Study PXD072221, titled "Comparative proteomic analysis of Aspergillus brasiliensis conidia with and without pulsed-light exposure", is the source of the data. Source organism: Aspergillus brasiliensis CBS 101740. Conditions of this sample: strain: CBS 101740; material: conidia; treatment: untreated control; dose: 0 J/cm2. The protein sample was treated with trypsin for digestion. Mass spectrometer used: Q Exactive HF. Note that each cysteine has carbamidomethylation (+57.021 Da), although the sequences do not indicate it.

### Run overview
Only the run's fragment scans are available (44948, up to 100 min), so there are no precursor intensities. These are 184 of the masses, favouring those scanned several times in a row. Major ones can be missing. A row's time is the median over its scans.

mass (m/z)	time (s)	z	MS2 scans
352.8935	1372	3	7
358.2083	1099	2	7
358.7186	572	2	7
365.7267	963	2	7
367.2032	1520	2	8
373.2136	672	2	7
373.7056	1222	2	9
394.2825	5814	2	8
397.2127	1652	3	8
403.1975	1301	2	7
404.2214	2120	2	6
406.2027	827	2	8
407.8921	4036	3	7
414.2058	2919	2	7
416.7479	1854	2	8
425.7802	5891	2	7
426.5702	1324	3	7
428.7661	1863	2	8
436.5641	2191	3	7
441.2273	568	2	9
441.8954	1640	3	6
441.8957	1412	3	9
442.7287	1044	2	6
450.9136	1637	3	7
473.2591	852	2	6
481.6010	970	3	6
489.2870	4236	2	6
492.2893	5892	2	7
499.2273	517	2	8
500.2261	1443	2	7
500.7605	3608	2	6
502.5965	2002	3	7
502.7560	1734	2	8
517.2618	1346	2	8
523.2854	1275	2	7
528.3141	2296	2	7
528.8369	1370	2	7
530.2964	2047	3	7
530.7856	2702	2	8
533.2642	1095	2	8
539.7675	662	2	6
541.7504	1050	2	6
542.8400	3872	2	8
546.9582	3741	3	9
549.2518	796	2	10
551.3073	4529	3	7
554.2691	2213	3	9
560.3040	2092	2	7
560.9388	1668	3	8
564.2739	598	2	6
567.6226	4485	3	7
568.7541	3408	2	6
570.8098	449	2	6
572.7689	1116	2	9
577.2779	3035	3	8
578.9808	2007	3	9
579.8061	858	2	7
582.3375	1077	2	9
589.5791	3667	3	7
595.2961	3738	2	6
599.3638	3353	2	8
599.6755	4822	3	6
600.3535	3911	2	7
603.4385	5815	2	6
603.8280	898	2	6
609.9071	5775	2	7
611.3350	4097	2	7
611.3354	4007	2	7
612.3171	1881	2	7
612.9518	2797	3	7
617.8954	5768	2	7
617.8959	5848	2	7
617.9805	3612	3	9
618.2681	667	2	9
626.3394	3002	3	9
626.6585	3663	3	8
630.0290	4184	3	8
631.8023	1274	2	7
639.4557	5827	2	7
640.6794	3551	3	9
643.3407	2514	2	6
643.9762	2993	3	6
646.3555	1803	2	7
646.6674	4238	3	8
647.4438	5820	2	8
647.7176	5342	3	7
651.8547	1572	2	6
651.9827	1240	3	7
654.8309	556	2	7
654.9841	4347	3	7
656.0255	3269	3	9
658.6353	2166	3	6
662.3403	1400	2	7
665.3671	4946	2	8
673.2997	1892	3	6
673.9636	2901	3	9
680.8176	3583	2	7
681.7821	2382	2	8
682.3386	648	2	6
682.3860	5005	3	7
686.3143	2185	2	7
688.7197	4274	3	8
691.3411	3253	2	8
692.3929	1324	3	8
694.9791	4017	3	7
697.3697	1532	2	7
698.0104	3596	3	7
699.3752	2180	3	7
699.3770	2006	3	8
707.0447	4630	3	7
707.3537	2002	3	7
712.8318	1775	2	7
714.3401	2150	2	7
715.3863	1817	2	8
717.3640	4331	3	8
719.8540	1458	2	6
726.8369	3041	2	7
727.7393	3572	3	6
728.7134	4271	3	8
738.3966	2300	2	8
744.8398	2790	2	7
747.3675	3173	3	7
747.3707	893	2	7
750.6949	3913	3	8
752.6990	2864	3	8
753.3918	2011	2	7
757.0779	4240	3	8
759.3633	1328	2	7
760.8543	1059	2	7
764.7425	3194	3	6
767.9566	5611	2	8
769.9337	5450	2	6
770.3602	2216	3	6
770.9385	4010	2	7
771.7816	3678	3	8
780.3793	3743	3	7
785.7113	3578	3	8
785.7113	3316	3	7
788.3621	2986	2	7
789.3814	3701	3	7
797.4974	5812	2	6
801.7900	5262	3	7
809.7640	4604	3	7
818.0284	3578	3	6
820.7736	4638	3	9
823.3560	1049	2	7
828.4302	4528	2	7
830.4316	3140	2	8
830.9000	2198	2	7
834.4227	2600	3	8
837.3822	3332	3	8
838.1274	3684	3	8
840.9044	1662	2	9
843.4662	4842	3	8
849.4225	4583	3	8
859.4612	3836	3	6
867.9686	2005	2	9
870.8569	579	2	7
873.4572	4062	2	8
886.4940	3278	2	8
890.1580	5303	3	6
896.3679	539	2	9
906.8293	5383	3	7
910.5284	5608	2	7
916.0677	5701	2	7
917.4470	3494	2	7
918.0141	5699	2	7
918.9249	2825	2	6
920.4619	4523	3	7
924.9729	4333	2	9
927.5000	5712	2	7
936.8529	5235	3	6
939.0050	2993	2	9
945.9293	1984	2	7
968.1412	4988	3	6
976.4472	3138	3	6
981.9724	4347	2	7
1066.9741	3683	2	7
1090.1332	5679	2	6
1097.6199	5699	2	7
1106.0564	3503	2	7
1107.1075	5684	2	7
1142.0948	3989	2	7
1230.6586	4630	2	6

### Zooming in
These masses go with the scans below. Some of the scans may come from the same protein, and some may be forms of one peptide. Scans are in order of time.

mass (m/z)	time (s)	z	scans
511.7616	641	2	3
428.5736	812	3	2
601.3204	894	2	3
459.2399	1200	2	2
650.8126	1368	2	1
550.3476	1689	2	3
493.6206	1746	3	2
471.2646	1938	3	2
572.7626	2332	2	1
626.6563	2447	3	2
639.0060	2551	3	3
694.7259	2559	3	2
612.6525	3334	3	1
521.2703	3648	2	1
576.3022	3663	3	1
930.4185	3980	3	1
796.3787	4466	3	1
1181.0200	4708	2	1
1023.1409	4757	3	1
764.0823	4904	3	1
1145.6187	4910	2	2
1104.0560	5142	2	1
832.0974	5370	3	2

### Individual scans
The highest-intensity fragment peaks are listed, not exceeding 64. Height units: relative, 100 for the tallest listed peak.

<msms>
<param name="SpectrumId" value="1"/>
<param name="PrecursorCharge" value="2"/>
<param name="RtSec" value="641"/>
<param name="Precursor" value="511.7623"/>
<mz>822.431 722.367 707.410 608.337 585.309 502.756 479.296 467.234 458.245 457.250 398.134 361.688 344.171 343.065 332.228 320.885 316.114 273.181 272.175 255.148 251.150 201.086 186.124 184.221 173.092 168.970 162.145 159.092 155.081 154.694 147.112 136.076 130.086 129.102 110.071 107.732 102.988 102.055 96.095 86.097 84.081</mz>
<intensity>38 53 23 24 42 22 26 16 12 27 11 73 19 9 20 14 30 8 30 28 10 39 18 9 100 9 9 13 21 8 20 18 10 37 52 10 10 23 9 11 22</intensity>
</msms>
Annotated peaks: y1 (147.112), y3 (332.228), y4 (479.296), y5 (608.337), y6 (707.410), y7 (822.431), b2 (201.086), b3 (316.114), y1-H2O (129.102), y1-NH3 (130.086), y8-H2O++ (467.234), a2 (173.092), precursor-H2O++ (502.756), imm(K-NH3) (84.081), imm(E) (102.055)
Candidate: AEDVEFGKK, confident

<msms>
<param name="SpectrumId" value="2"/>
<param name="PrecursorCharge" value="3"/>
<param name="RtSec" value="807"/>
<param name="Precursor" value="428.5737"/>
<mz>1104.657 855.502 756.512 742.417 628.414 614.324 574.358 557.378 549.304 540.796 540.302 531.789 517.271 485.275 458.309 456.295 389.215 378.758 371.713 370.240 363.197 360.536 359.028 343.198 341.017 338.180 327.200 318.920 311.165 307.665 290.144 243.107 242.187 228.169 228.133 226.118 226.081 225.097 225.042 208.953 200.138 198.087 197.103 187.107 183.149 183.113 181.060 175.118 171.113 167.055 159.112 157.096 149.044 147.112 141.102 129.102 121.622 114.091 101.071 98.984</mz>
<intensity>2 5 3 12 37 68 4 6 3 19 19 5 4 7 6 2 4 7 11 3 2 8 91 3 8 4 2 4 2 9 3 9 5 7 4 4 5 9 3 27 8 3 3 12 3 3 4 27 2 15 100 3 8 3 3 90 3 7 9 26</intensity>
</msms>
Annotated peaks: y1 (175.118), y2 (290.144), y3 (389.215), y4 (517.271), y5 (614.324), y5++ (307.665), y6 (742.417), y6++ (371.713), y7 (855.502), y8++ (485.275), y9++ (549.304), b2 (187.107), y6-NH3++ (363.197), y9-H2O++ (540.302), y9-NH3++ (540.796), a2 (159.112), imm(Q) (101.071)
Candidate: SVQNIKPQVDR, confident

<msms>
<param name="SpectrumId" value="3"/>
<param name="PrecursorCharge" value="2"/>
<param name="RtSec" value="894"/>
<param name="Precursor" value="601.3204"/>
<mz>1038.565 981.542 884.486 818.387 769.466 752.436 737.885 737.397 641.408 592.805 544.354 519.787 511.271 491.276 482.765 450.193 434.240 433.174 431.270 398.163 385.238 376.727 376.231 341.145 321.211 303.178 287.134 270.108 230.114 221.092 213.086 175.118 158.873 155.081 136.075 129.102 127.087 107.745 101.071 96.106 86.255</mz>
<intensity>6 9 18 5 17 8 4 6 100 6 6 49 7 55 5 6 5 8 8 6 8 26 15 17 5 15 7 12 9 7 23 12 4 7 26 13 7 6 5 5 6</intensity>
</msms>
Annotated peaks: y1 (175.118), y3 (303.178), y4 (431.270), y5 (544.354), y6 (641.408), y6++ (321.211), y7 (769.466), y7++ (385.238), y8 (884.486), y9 (981.542), y9++ (491.276), y10 (1038.565), y10++ (519.787), b2 (221.092), b4 (433.174), y7-NH3 (752.436), y7-NH3++ (376.727), y8-NH3++ (434.240), y9-NH3++ (482.765), y10-NH3++ (511.271), precursor-NH3++ (592.805), internal GP-CO (127.087), internal GP (155.081), internal PD (213.086), internal GPD (270.108), internal PDQ (341.145), internal GPDQ (398.163), imm(Q) (101.071), imm(Y) (136.075)
Candidate: YGPDQPLKGAR, confident

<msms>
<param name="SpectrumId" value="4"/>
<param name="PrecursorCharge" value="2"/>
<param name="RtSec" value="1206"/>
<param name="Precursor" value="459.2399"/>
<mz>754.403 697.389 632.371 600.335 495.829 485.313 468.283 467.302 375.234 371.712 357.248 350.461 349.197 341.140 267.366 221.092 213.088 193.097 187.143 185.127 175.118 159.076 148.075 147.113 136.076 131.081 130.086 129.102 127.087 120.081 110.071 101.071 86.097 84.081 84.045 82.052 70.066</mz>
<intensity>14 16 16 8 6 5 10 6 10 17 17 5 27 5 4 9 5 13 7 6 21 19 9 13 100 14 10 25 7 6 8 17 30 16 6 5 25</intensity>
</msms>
Compared with scan 3, this peptide measures about 284.16 Da lighter. Shared peaks include that scan's b2. Shifted by that mass: scan 3's y4 to 147.113 (y1 here), y6 to 357.248 (y3 here), y7 to 485.313 (y4 here), y8 to 600.335 (y5 here), y9 to 697.389 (y6 here).
Annotated peaks: y1 (147.113), y3 (357.248), y4 (485.313), y5 (600.335), y6 (697.389), y6++ (349.197), y7 (754.403), b2 (221.092), y1-H2O (129.102), y1-NH3 (130.086), y4-NH3 (468.283), a2 (193.097), internal PD (213.088), imm(P) (70.066), imm(Q-NH3) (84.045), imm(K-NH3) (84.081), imm(L/I) (86.097), imm(Q) (101.071), imm(Y) (136.076)
Candidate: YGPDQPLK, confident

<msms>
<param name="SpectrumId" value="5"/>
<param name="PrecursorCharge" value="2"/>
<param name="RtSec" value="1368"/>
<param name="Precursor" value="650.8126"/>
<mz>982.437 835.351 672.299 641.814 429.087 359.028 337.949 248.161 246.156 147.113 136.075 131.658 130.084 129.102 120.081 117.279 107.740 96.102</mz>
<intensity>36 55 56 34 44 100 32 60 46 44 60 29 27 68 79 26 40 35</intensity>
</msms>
Annotated peaks: y1 (147.113), y2 (248.161), b6 (672.299), b7 (835.351), b8 (982.437), y1-H2O (129.102), y1-NH3 (130.084), precursor-H2O++ (641.814), imm(F) (120.081), imm(Y) (136.075)
Candidate: RDSPSEYFATK, probable

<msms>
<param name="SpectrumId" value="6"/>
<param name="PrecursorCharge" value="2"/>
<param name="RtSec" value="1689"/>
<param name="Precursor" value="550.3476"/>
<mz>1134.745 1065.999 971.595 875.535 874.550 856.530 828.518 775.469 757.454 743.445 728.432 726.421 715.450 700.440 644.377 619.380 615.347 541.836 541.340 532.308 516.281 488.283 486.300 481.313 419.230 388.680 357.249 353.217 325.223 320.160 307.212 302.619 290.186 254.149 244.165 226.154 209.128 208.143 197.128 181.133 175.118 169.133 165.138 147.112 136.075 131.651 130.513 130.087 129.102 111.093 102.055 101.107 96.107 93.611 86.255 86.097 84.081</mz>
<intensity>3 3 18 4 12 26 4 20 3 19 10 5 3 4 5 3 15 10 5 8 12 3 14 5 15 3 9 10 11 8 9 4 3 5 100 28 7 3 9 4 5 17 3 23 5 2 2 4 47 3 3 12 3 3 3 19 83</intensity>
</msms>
Annotated peaks: y1 (147.112), y2 (244.165), y3 (357.249), y5 (619.380), y7 (775.469), y9 (971.595), y9++ (486.300), b2 (226.154), b3 (325.223), b5 (481.313), b6 (644.377), b7 (743.445), b8 (856.530), y1-H2O (129.102), y1-NH3 (130.087), b2-H2O (208.143), b2-NH3 (209.128), b3-H2O (307.212), b7-NH3 (726.421), a1 (101.107), a7 (715.450), precursor-H2O++ (541.340), precursor-NH3++ (541.836), internal PV-CO (169.133), internal PV (197.128), internal PVG (254.149), internal GVY (320.160), internal PVGV (353.217), internal VGVY (419.230), internal PVGVY (516.281), internal PVGVYV (615.347), imm(K-NH3) (84.081), imm(L/I) (86.097), imm(Y) (136.075)
Candidate: KPVGVYVLPK, confident

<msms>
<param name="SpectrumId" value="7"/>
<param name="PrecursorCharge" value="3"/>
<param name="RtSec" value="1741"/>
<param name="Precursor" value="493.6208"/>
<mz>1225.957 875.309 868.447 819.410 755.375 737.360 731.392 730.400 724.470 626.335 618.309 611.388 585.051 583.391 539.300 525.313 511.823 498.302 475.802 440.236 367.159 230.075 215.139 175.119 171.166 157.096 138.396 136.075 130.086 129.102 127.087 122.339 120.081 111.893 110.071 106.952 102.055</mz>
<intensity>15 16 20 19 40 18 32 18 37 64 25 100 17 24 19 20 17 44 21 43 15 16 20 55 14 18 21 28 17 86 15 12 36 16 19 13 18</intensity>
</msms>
Annotated peaks: y1 (175.119), y3 (440.236), y4 (539.300), y5 (626.335), y6 (755.375), b4 (498.302), b5 (611.388), b6 (724.470), y6-H2O (737.360), b2-NH3++ (120.081), a5 (583.391), imm(E) (102.055), imm(H) (110.071)
Candidate: VRELLLESVQHR, confident

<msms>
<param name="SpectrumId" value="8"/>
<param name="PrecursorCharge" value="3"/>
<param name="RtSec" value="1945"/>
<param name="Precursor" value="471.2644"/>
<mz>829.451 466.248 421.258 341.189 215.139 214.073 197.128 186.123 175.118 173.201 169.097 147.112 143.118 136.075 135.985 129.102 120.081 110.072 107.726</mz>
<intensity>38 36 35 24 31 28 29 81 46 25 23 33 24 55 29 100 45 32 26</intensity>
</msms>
Annotated peaks: -
Candidate: none found

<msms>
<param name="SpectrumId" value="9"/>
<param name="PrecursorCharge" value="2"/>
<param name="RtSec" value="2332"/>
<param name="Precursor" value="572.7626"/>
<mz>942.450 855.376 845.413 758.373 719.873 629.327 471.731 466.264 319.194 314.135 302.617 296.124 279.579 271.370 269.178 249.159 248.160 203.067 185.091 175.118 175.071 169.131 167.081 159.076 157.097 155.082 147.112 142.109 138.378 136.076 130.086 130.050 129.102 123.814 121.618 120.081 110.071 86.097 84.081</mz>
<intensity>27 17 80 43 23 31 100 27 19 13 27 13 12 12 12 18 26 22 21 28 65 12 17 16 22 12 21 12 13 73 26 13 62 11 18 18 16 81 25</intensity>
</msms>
Annotated peaks: y1 (147.112), y2 (248.160), y3 (319.194), y4 (466.264), y5 (629.327), y6 (758.373), y7 (845.413), y8 (942.450), y8++ (471.731), b2 (203.067), y1-H2O (129.102), y1-NH3 (130.086), a2 (175.071), internal SP-CO (157.097), internal SP-H2O (167.081), internal SP (185.091), internal PSE-H2O (296.124), internal PSE (314.135), imm(K-NH3) (84.081), imm(F) (120.081), imm(Y) (136.076)
Candidate: DSPSEYFATK, confident

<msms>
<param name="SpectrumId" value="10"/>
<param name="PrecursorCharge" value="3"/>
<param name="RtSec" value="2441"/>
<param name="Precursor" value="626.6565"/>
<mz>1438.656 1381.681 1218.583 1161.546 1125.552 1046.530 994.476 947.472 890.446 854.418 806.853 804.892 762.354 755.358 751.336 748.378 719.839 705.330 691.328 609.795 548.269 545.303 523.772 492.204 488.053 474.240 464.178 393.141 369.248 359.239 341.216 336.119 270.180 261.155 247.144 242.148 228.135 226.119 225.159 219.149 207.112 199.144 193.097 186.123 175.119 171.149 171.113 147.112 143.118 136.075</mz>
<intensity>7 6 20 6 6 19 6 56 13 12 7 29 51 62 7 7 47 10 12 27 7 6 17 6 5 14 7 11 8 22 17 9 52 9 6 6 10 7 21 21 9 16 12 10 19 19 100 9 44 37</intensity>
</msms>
Annotated peaks: y1 (175.119), y3 (359.239), y5 (545.303), y6 (705.330), y7 (762.354), y8 (890.446), y9 (947.472), y9++ (474.240), y10 (1046.530), y10++ (523.772), y12 (1218.583), y12++ (609.795), y13++ (691.328), y14 (1438.656), y14++ (719.839), y15++ (755.358), y16++ (804.892), y17++ (854.418), b2 (171.113), b3 (270.180), b4 (369.248), a2 (143.118), internal VV-CO (171.149), internal GK (186.123), internal VV (199.144), internal VAG (228.135), internal YGD (336.119), internal AVVA (341.216), internal GYGD (393.141), imm(Y) (136.075)
Candidate: VAVVAGYGDVGKGCADALR, confident

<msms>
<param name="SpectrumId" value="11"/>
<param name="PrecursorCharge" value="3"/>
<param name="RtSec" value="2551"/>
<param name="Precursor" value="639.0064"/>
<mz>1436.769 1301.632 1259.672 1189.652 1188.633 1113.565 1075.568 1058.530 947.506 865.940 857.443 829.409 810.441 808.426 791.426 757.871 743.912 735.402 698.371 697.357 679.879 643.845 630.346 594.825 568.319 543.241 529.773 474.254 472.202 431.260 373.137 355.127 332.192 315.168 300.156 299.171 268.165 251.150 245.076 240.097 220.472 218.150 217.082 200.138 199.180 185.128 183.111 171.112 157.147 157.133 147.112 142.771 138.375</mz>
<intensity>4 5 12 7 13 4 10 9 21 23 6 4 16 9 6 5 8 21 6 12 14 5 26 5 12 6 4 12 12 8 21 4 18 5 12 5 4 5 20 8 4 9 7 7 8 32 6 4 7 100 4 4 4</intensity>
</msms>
Annotated peaks: y1 (147.112), y2 (218.150), y3 (332.192), y4 (431.260), y5 (568.319), y6 (697.357), y7 (810.441), y8 (947.506), y8++ (474.254), y9 (1075.568), y10 (1188.633), y10++ (594.825), y11 (1259.672), y11++ (630.346), y12++ (679.879), y13++ (743.912), y14++ (808.426), y15++ (865.940), b2 (185.128), b3 (300.156), y2-H2O (200.138), y3-NH3 (315.168), y9-NH3 (1058.530), y9-NH3++ (529.773), y13-NH3++ (735.402), y15-NH3++ (857.443), a2 (157.133), internal VA (171.112), internal DE-CO (217.082), internal DE (245.076), internal HL (251.150), internal QVA (299.171), internal DEQ-H2O (355.127), internal DEQ (373.137), internal DEQV (472.202)
Candidate: ALDEQVALQHLEHVNAK, confident

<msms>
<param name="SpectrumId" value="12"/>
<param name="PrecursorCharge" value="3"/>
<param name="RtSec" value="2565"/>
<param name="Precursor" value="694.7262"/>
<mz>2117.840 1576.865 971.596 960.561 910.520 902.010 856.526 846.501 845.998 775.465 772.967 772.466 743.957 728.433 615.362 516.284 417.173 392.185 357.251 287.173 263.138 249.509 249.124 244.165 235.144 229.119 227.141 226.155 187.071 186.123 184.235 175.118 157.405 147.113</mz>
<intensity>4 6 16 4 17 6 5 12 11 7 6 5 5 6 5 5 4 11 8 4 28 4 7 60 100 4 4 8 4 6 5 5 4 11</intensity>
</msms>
Against scan 6, the neutral mass is about 982.48 Da heavier. Recurring here: scan 6's y1, y2, y3, y7 and y9.
Annotated peaks: y1 (147.113), y2 (244.165), y3 (357.251), y7 (775.465), y9 (971.596), y14++ (743.957), y15++ (772.466), y16++ (845.998), y17++ (910.520), b2 (263.138), b3 (392.185), y2-H2O (226.155), y2-NH3 (227.141), y17-NH3++ (902.010), a2 (235.144), internal GK (186.123), internal VE (229.119), internal TGK (287.173), internal PVGVY (516.284), y15++ iso1 (772.967), y16++ iso1 (846.501)
Candidate: YVEFGTTGKKPVGVYVLPK, confident

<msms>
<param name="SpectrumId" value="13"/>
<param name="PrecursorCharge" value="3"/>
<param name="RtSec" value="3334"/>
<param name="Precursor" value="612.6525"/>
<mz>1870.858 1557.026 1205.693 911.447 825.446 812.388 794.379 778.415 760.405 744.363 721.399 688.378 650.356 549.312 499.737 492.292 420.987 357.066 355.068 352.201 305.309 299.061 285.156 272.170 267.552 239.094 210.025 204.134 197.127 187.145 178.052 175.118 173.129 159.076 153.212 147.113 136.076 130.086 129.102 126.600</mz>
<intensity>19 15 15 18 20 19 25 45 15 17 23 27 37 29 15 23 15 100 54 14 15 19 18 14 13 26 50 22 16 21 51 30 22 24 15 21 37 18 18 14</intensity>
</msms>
Annotated peaks: y1 (175.118), y4 (492.292), y5 (549.312), y6 (650.356), y7 (721.399), y8 (778.415), b9 (812.388), b10 (911.447), y7-H2O++ (352.201), y8-H2O (760.405), b9-H2O (794.379)
Candidate: SSLGGHTATVFGATGFLGR, probable

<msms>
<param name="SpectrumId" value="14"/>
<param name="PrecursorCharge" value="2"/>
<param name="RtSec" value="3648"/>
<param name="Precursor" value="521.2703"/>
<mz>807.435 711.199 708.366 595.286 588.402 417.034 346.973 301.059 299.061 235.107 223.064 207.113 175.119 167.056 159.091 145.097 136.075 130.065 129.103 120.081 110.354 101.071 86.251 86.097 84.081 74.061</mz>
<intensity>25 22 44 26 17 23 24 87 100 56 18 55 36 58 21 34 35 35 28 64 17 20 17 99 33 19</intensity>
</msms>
Annotated peaks: y1 (175.119), y5 (595.286), y6 (708.366), y7 (807.435), b2 (235.107), a2 (207.113), imm(L/I) (86.097), imm(F) (120.081)
Candidate: SFVLSFADR, confident

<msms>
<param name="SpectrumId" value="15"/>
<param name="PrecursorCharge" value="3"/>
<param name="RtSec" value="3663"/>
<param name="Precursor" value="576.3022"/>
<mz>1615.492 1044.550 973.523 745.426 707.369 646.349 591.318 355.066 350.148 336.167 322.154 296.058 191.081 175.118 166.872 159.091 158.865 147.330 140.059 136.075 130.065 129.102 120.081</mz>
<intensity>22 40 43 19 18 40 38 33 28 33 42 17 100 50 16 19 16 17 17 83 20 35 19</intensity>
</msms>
Annotated peaks: y1 (175.118), y6 (646.349), y7 (745.426), y9 (973.523), y10 (1044.550), y11++ (591.318), b2 (350.148), a2 (322.154), imm(Y) (136.075), imm(W) (159.091)
Candidate: YWPVHAIDVGTALER, confident

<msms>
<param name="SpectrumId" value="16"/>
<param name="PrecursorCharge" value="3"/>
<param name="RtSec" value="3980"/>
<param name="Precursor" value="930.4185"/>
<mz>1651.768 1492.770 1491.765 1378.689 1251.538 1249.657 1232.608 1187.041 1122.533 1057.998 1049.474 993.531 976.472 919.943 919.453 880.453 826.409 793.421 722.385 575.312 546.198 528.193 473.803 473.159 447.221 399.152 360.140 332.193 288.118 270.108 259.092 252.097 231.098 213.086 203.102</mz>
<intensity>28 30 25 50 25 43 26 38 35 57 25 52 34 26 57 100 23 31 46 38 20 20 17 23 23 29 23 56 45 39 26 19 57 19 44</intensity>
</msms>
Annotated peaks: y3 (332.193), y4 (447.221), y5 (575.312), y6 (722.385), y7 (793.421), y8 (880.453), y9 (993.531), y11 (1249.657), y12 (1378.689), y13 (1491.765), y14++ (826.409), y15++ (919.453), y16++ (976.472), y17++ (1057.998), y18++ (1122.533), y19++ (1187.041), b3 (288.118), b5 (546.198), y11-NH3 (1232.608), y17-NH3++ (1049.474), b3-H2O (270.108), b4-H2O (399.152), b5-H2O (528.193), internal ET-CO (203.102), internal ET-H2O (213.086), internal ET (231.098), internal EE (259.092), internal ETE (360.140), y13 iso1 (1492.770)
Candidate: GETEEEYNWCLEQQLSAFKDGQK, confident

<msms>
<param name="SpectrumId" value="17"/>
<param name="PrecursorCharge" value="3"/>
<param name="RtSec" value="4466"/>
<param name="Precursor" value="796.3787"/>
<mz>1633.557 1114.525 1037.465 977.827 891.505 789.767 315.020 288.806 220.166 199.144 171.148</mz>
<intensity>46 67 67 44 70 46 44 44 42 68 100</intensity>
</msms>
Annotated peaks: y9 (1114.525), y18++ (1037.465), b2 (199.144), a2 (171.148)
Candidate: VVLTGEGSDEHFSGYADFIWR as its M+2 isotope, possible

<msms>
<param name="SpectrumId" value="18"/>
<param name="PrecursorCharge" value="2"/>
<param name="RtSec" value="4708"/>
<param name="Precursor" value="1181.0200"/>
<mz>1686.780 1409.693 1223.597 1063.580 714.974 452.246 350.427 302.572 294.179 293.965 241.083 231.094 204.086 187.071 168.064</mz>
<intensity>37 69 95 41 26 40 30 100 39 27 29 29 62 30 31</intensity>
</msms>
Relative to scan 16, the neutral mass is about 428.21 Da lighter. Shifted by that mass: scan 16's y6 to 294.179 (y2 here), y8 to 452.246 (y4 here), y13 to 1063.580 (y9 here).
Annotated peaks: y2 (294.179), y4 (452.246), y9 (1063.580), y10 (1223.597), y11 (1409.693), y13 (1686.780), b2 (187.071), internal ET (231.094)
Candidate: GETEEEYNWCLEQQLSAFK, probable

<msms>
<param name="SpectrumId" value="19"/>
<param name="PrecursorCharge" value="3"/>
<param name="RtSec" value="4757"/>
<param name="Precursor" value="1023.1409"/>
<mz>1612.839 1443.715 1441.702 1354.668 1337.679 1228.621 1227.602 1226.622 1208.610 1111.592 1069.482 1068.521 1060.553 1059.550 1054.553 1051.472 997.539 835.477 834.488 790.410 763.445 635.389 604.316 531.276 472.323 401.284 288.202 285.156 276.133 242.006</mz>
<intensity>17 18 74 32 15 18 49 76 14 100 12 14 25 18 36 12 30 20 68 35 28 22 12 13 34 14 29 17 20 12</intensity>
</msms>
Annotated peaks: y2 (288.202), y3 (401.284), y4 (472.323), y5 (635.389), y6 (763.445), y7 (834.488), y8 (997.539), y9 (1054.553), y10 (1111.592), y11 (1226.622), y12 (1354.668), y13 (1441.702), y11-H2O (1208.610), y20-NH3++ (1068.521), internal QF (276.133), internal ING (285.156)
Candidate: GQFQYCENEAINGLSQDGGYAQYALLR as its M+2 isotope, possible; GQFQYCENEAIN[+0.9840]GLSQDGGYAQYALLR as its M+1 isotope, unlikely; GQFQYCEN[+0.9840]EAINGLSQDGGYAQYALLR as its M+1 isotope, unlikely
Deamidation and a 13C precursor both add about 1 Da.

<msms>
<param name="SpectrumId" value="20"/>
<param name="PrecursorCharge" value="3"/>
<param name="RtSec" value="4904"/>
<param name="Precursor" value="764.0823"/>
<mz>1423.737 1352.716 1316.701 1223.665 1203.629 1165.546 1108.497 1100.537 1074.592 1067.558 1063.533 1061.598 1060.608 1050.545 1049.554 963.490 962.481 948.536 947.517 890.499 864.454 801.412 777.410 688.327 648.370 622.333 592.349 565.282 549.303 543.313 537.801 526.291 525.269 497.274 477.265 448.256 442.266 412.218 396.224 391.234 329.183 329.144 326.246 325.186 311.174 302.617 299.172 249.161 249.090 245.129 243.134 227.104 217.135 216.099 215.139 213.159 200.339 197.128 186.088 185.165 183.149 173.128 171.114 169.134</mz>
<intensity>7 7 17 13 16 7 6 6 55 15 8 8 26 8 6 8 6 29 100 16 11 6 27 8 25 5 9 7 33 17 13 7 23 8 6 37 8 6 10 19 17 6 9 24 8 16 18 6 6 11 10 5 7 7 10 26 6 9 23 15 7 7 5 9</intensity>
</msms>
Annotated peaks: y3 (391.234), y4 (448.256), y5 (549.303), y6 (648.370), y7 (777.410), y8 (890.499), y9 (947.517), y10 (1060.608), y11 (1223.665), y12 (1352.716), y13 (1423.737), b3 (329.183), b4 (442.266), b5 (543.313), b3-H2O (311.174), b5-NH3 (526.291), b10-H2O (1049.554), b10-NH3 (1050.545), a2 (173.128), internal PV-CO (169.134), internal LG (171.114), internal PV (197.128), internal LT (215.139), internal SQ (216.099), internal PF-CO (217.135), internal LE (243.134), internal PF (245.129), internal VQA (299.172), internal PVQ (325.186), internal QAE (329.144), internal PVQA (396.224), internal PVQAE (525.269), internal PVQAEY (688.327)
Candidate: LSQLTPVQAEYLGLEVTGPFK, confident
Likely also present: IVIEPLELTQAFR (2+, m/z 764.94): b2 (213.159), b3 (326.246), y5 (622.333), y7 (864.454), y9 (1074.592), y10 (1203.629)

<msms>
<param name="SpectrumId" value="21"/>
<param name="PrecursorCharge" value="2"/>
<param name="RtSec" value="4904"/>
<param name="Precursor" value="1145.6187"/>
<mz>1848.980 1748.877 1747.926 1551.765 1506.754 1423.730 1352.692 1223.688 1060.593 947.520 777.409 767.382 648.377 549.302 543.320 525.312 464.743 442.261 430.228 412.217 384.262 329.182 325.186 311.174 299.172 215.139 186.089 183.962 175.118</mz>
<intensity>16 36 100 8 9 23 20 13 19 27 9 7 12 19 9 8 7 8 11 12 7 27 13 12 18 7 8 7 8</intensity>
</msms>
Same neutral mass as scan 20, in a different charge state and at about the same time. The peaks in common include that scan's y5, y6, y7, y9, y10, y11, y12 and y13.
Annotated peaks: y5 (549.302), y6 (648.377), y7 (777.409), y9 (947.520), y10 (1060.593), y11 (1223.688), y12 (1352.692), y13 (1423.730), y16 (1747.926), y17 (1848.980), b3 (329.182), b4 (442.261), b5 (543.320), b3-H2O (311.174), b5-H2O (525.312), internal LT (215.139), internal VQA (299.172), internal PVQ (325.186), internal SQLT (430.228)
Candidate: LSQLTPVQAEYLGLEVTGPFK, confident

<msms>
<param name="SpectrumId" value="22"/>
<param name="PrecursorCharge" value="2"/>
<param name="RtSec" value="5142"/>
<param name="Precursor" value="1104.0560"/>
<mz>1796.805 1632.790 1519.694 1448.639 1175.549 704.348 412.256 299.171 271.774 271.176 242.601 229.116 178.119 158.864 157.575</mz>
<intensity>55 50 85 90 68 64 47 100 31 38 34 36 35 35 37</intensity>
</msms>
Annotated peaks: y6 (704.348), y10 (1175.549), y13 (1519.694), y14 (1632.790), b3 (299.171), b4 (412.256), a3 (271.176), internal DL (229.116)
Candidate: NALLYLACINLEDLSEAER, probable

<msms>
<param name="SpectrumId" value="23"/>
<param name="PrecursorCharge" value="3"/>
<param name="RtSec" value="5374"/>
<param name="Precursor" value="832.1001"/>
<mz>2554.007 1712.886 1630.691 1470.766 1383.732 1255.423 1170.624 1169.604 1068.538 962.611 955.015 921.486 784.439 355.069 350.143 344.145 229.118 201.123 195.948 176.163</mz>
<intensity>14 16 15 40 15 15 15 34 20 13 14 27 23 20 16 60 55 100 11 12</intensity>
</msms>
Annotated peaks: y6 (784.439), y7 (921.486), y8 (1068.538), y9 (1169.604), y11 (1383.732), y12 (1470.766), y14 (1712.886), y16++ (955.015), b2 (229.118), b3 (344.145), a2 (201.123)
Candidate: DLDIEPVELSTLTFHYLLGYR, probable

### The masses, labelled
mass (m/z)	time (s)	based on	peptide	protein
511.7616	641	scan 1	AEDVEFGKK	Adenosylhomocysteinase (A0A1L9UR08)
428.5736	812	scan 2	SVQNIKPQVDR	Adenosylhomocysteinase (A0A1L9UR08)
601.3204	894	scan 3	YGPDQPLKGAR	Adenosylhomocysteinase (A0A1L9UR08)
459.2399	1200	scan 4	YGPDQPLK	Adenosylhomocysteinase (A0A1L9UR08)
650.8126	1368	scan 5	RDSPSEYFATK	NAD-dependent epimerase/dehydratase domain-containing protein (A0A1L9UNK9)
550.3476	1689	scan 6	KPVGVYVLPK	Adenosylhomocysteinase (A0A1L9UR08)
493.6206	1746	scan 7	VRELLLESVQHR	Glutamine amidotransferase type-2 domain-containing protein (A0A1L9UEC3)
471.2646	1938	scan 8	unassigned	-
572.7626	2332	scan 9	DSPSEYFATK	NAD-dependent epimerase/dehydratase domain-containing protein (A0A1L9UNK9)
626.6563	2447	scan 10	VAVVAGYGDVGKGCADALR	Adenosylhomocysteinase (A0A1L9UR08)
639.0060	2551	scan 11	ALDEQVALQHLEHVNAK	Adenosylhomocysteinase (A0A1L9UR08)
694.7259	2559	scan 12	YVEFGTTGKKPVGVYVLPK	Adenosylhomocysteinase (A0A1L9UR08)
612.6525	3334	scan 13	SSLGGHTATVFGATGFLGR	NAD-dependent epimerase/dehydratase domain-containing protein (A0A1L9UNK9)
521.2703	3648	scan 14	SFVLSFADR	PCI domain-containing protein (A0A1L9UNM1)
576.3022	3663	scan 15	YWPVHAIDVGTALER	NAD-dependent epimerase/dehydratase domain-containing protein (A0A1L9UNK9)
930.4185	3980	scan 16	GETEEEYNWCLEQQLSAFKDGQK	Adenosylhomocysteinase (A0A1L9UR08)
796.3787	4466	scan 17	VVLTGEGSDEHFSGYADFIWR as its M+2 isotope (uncertain)	Glutamine amidotransferase type-2 domain-containing protein (A0A1L9UEC3), if the peptide is right
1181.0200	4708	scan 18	GETEEEYNWCLEQQLSAFK	Adenosylhomocysteinase (A0A1L9UR08)
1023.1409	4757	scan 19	GQFQYCENEAINGLSQDGGYAQYALLR as its M+2 isotope (uncertain)	Enoyl reductase (ER) domain-containing protein (A0A1L9UD52)
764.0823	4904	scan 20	LSQLTPVQAEYLGLEVTGPFK	Adenosylhomocysteinase (A0A1L9UR08)
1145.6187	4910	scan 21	LSQLTPVQAEYLGLEVTGPFK	Adenosylhomocysteinase (A0A1L9UR08)
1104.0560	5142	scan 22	NALLYLACINLEDLSEAER	PCI domain-containing protein (A0A1L9UNM1)
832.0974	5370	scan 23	DLDIEPVELSTLTFHYLLGYR	NAD-dependent epimerase/dehydratase domain-containing protein (A0A1L9UNK9)

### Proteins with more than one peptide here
- Scans 1, 2, 3, 4, 6, 10, 11, 12, 16, 18, 20 and 21: 11 peptides of Adenosylhomocysteinase (ASPBRDRAFT_523937, A0A1L9UR08). These scans cover residues 40-50, 105-127, 218-236, 320-330 and 378-443 of its 449 residues.
- Scans 5, 9, 13, 15 and 23: 5 peptides of NAD-dependent epimerase/dehydratase domain-containing protein (ASPBRDRAFT_40890, A0A1L9UNK9). These scans cover residues 41-59, 165-175, 224-238 and 324-344 of its 372 residues.
- Scans 14 and 22: 2 peptides of PCI domain-containing protein (ASPBRDRAFT_194194, A0A1L9UNM1). These scans cover residues 63-71 and 179-197 of its 381 residues.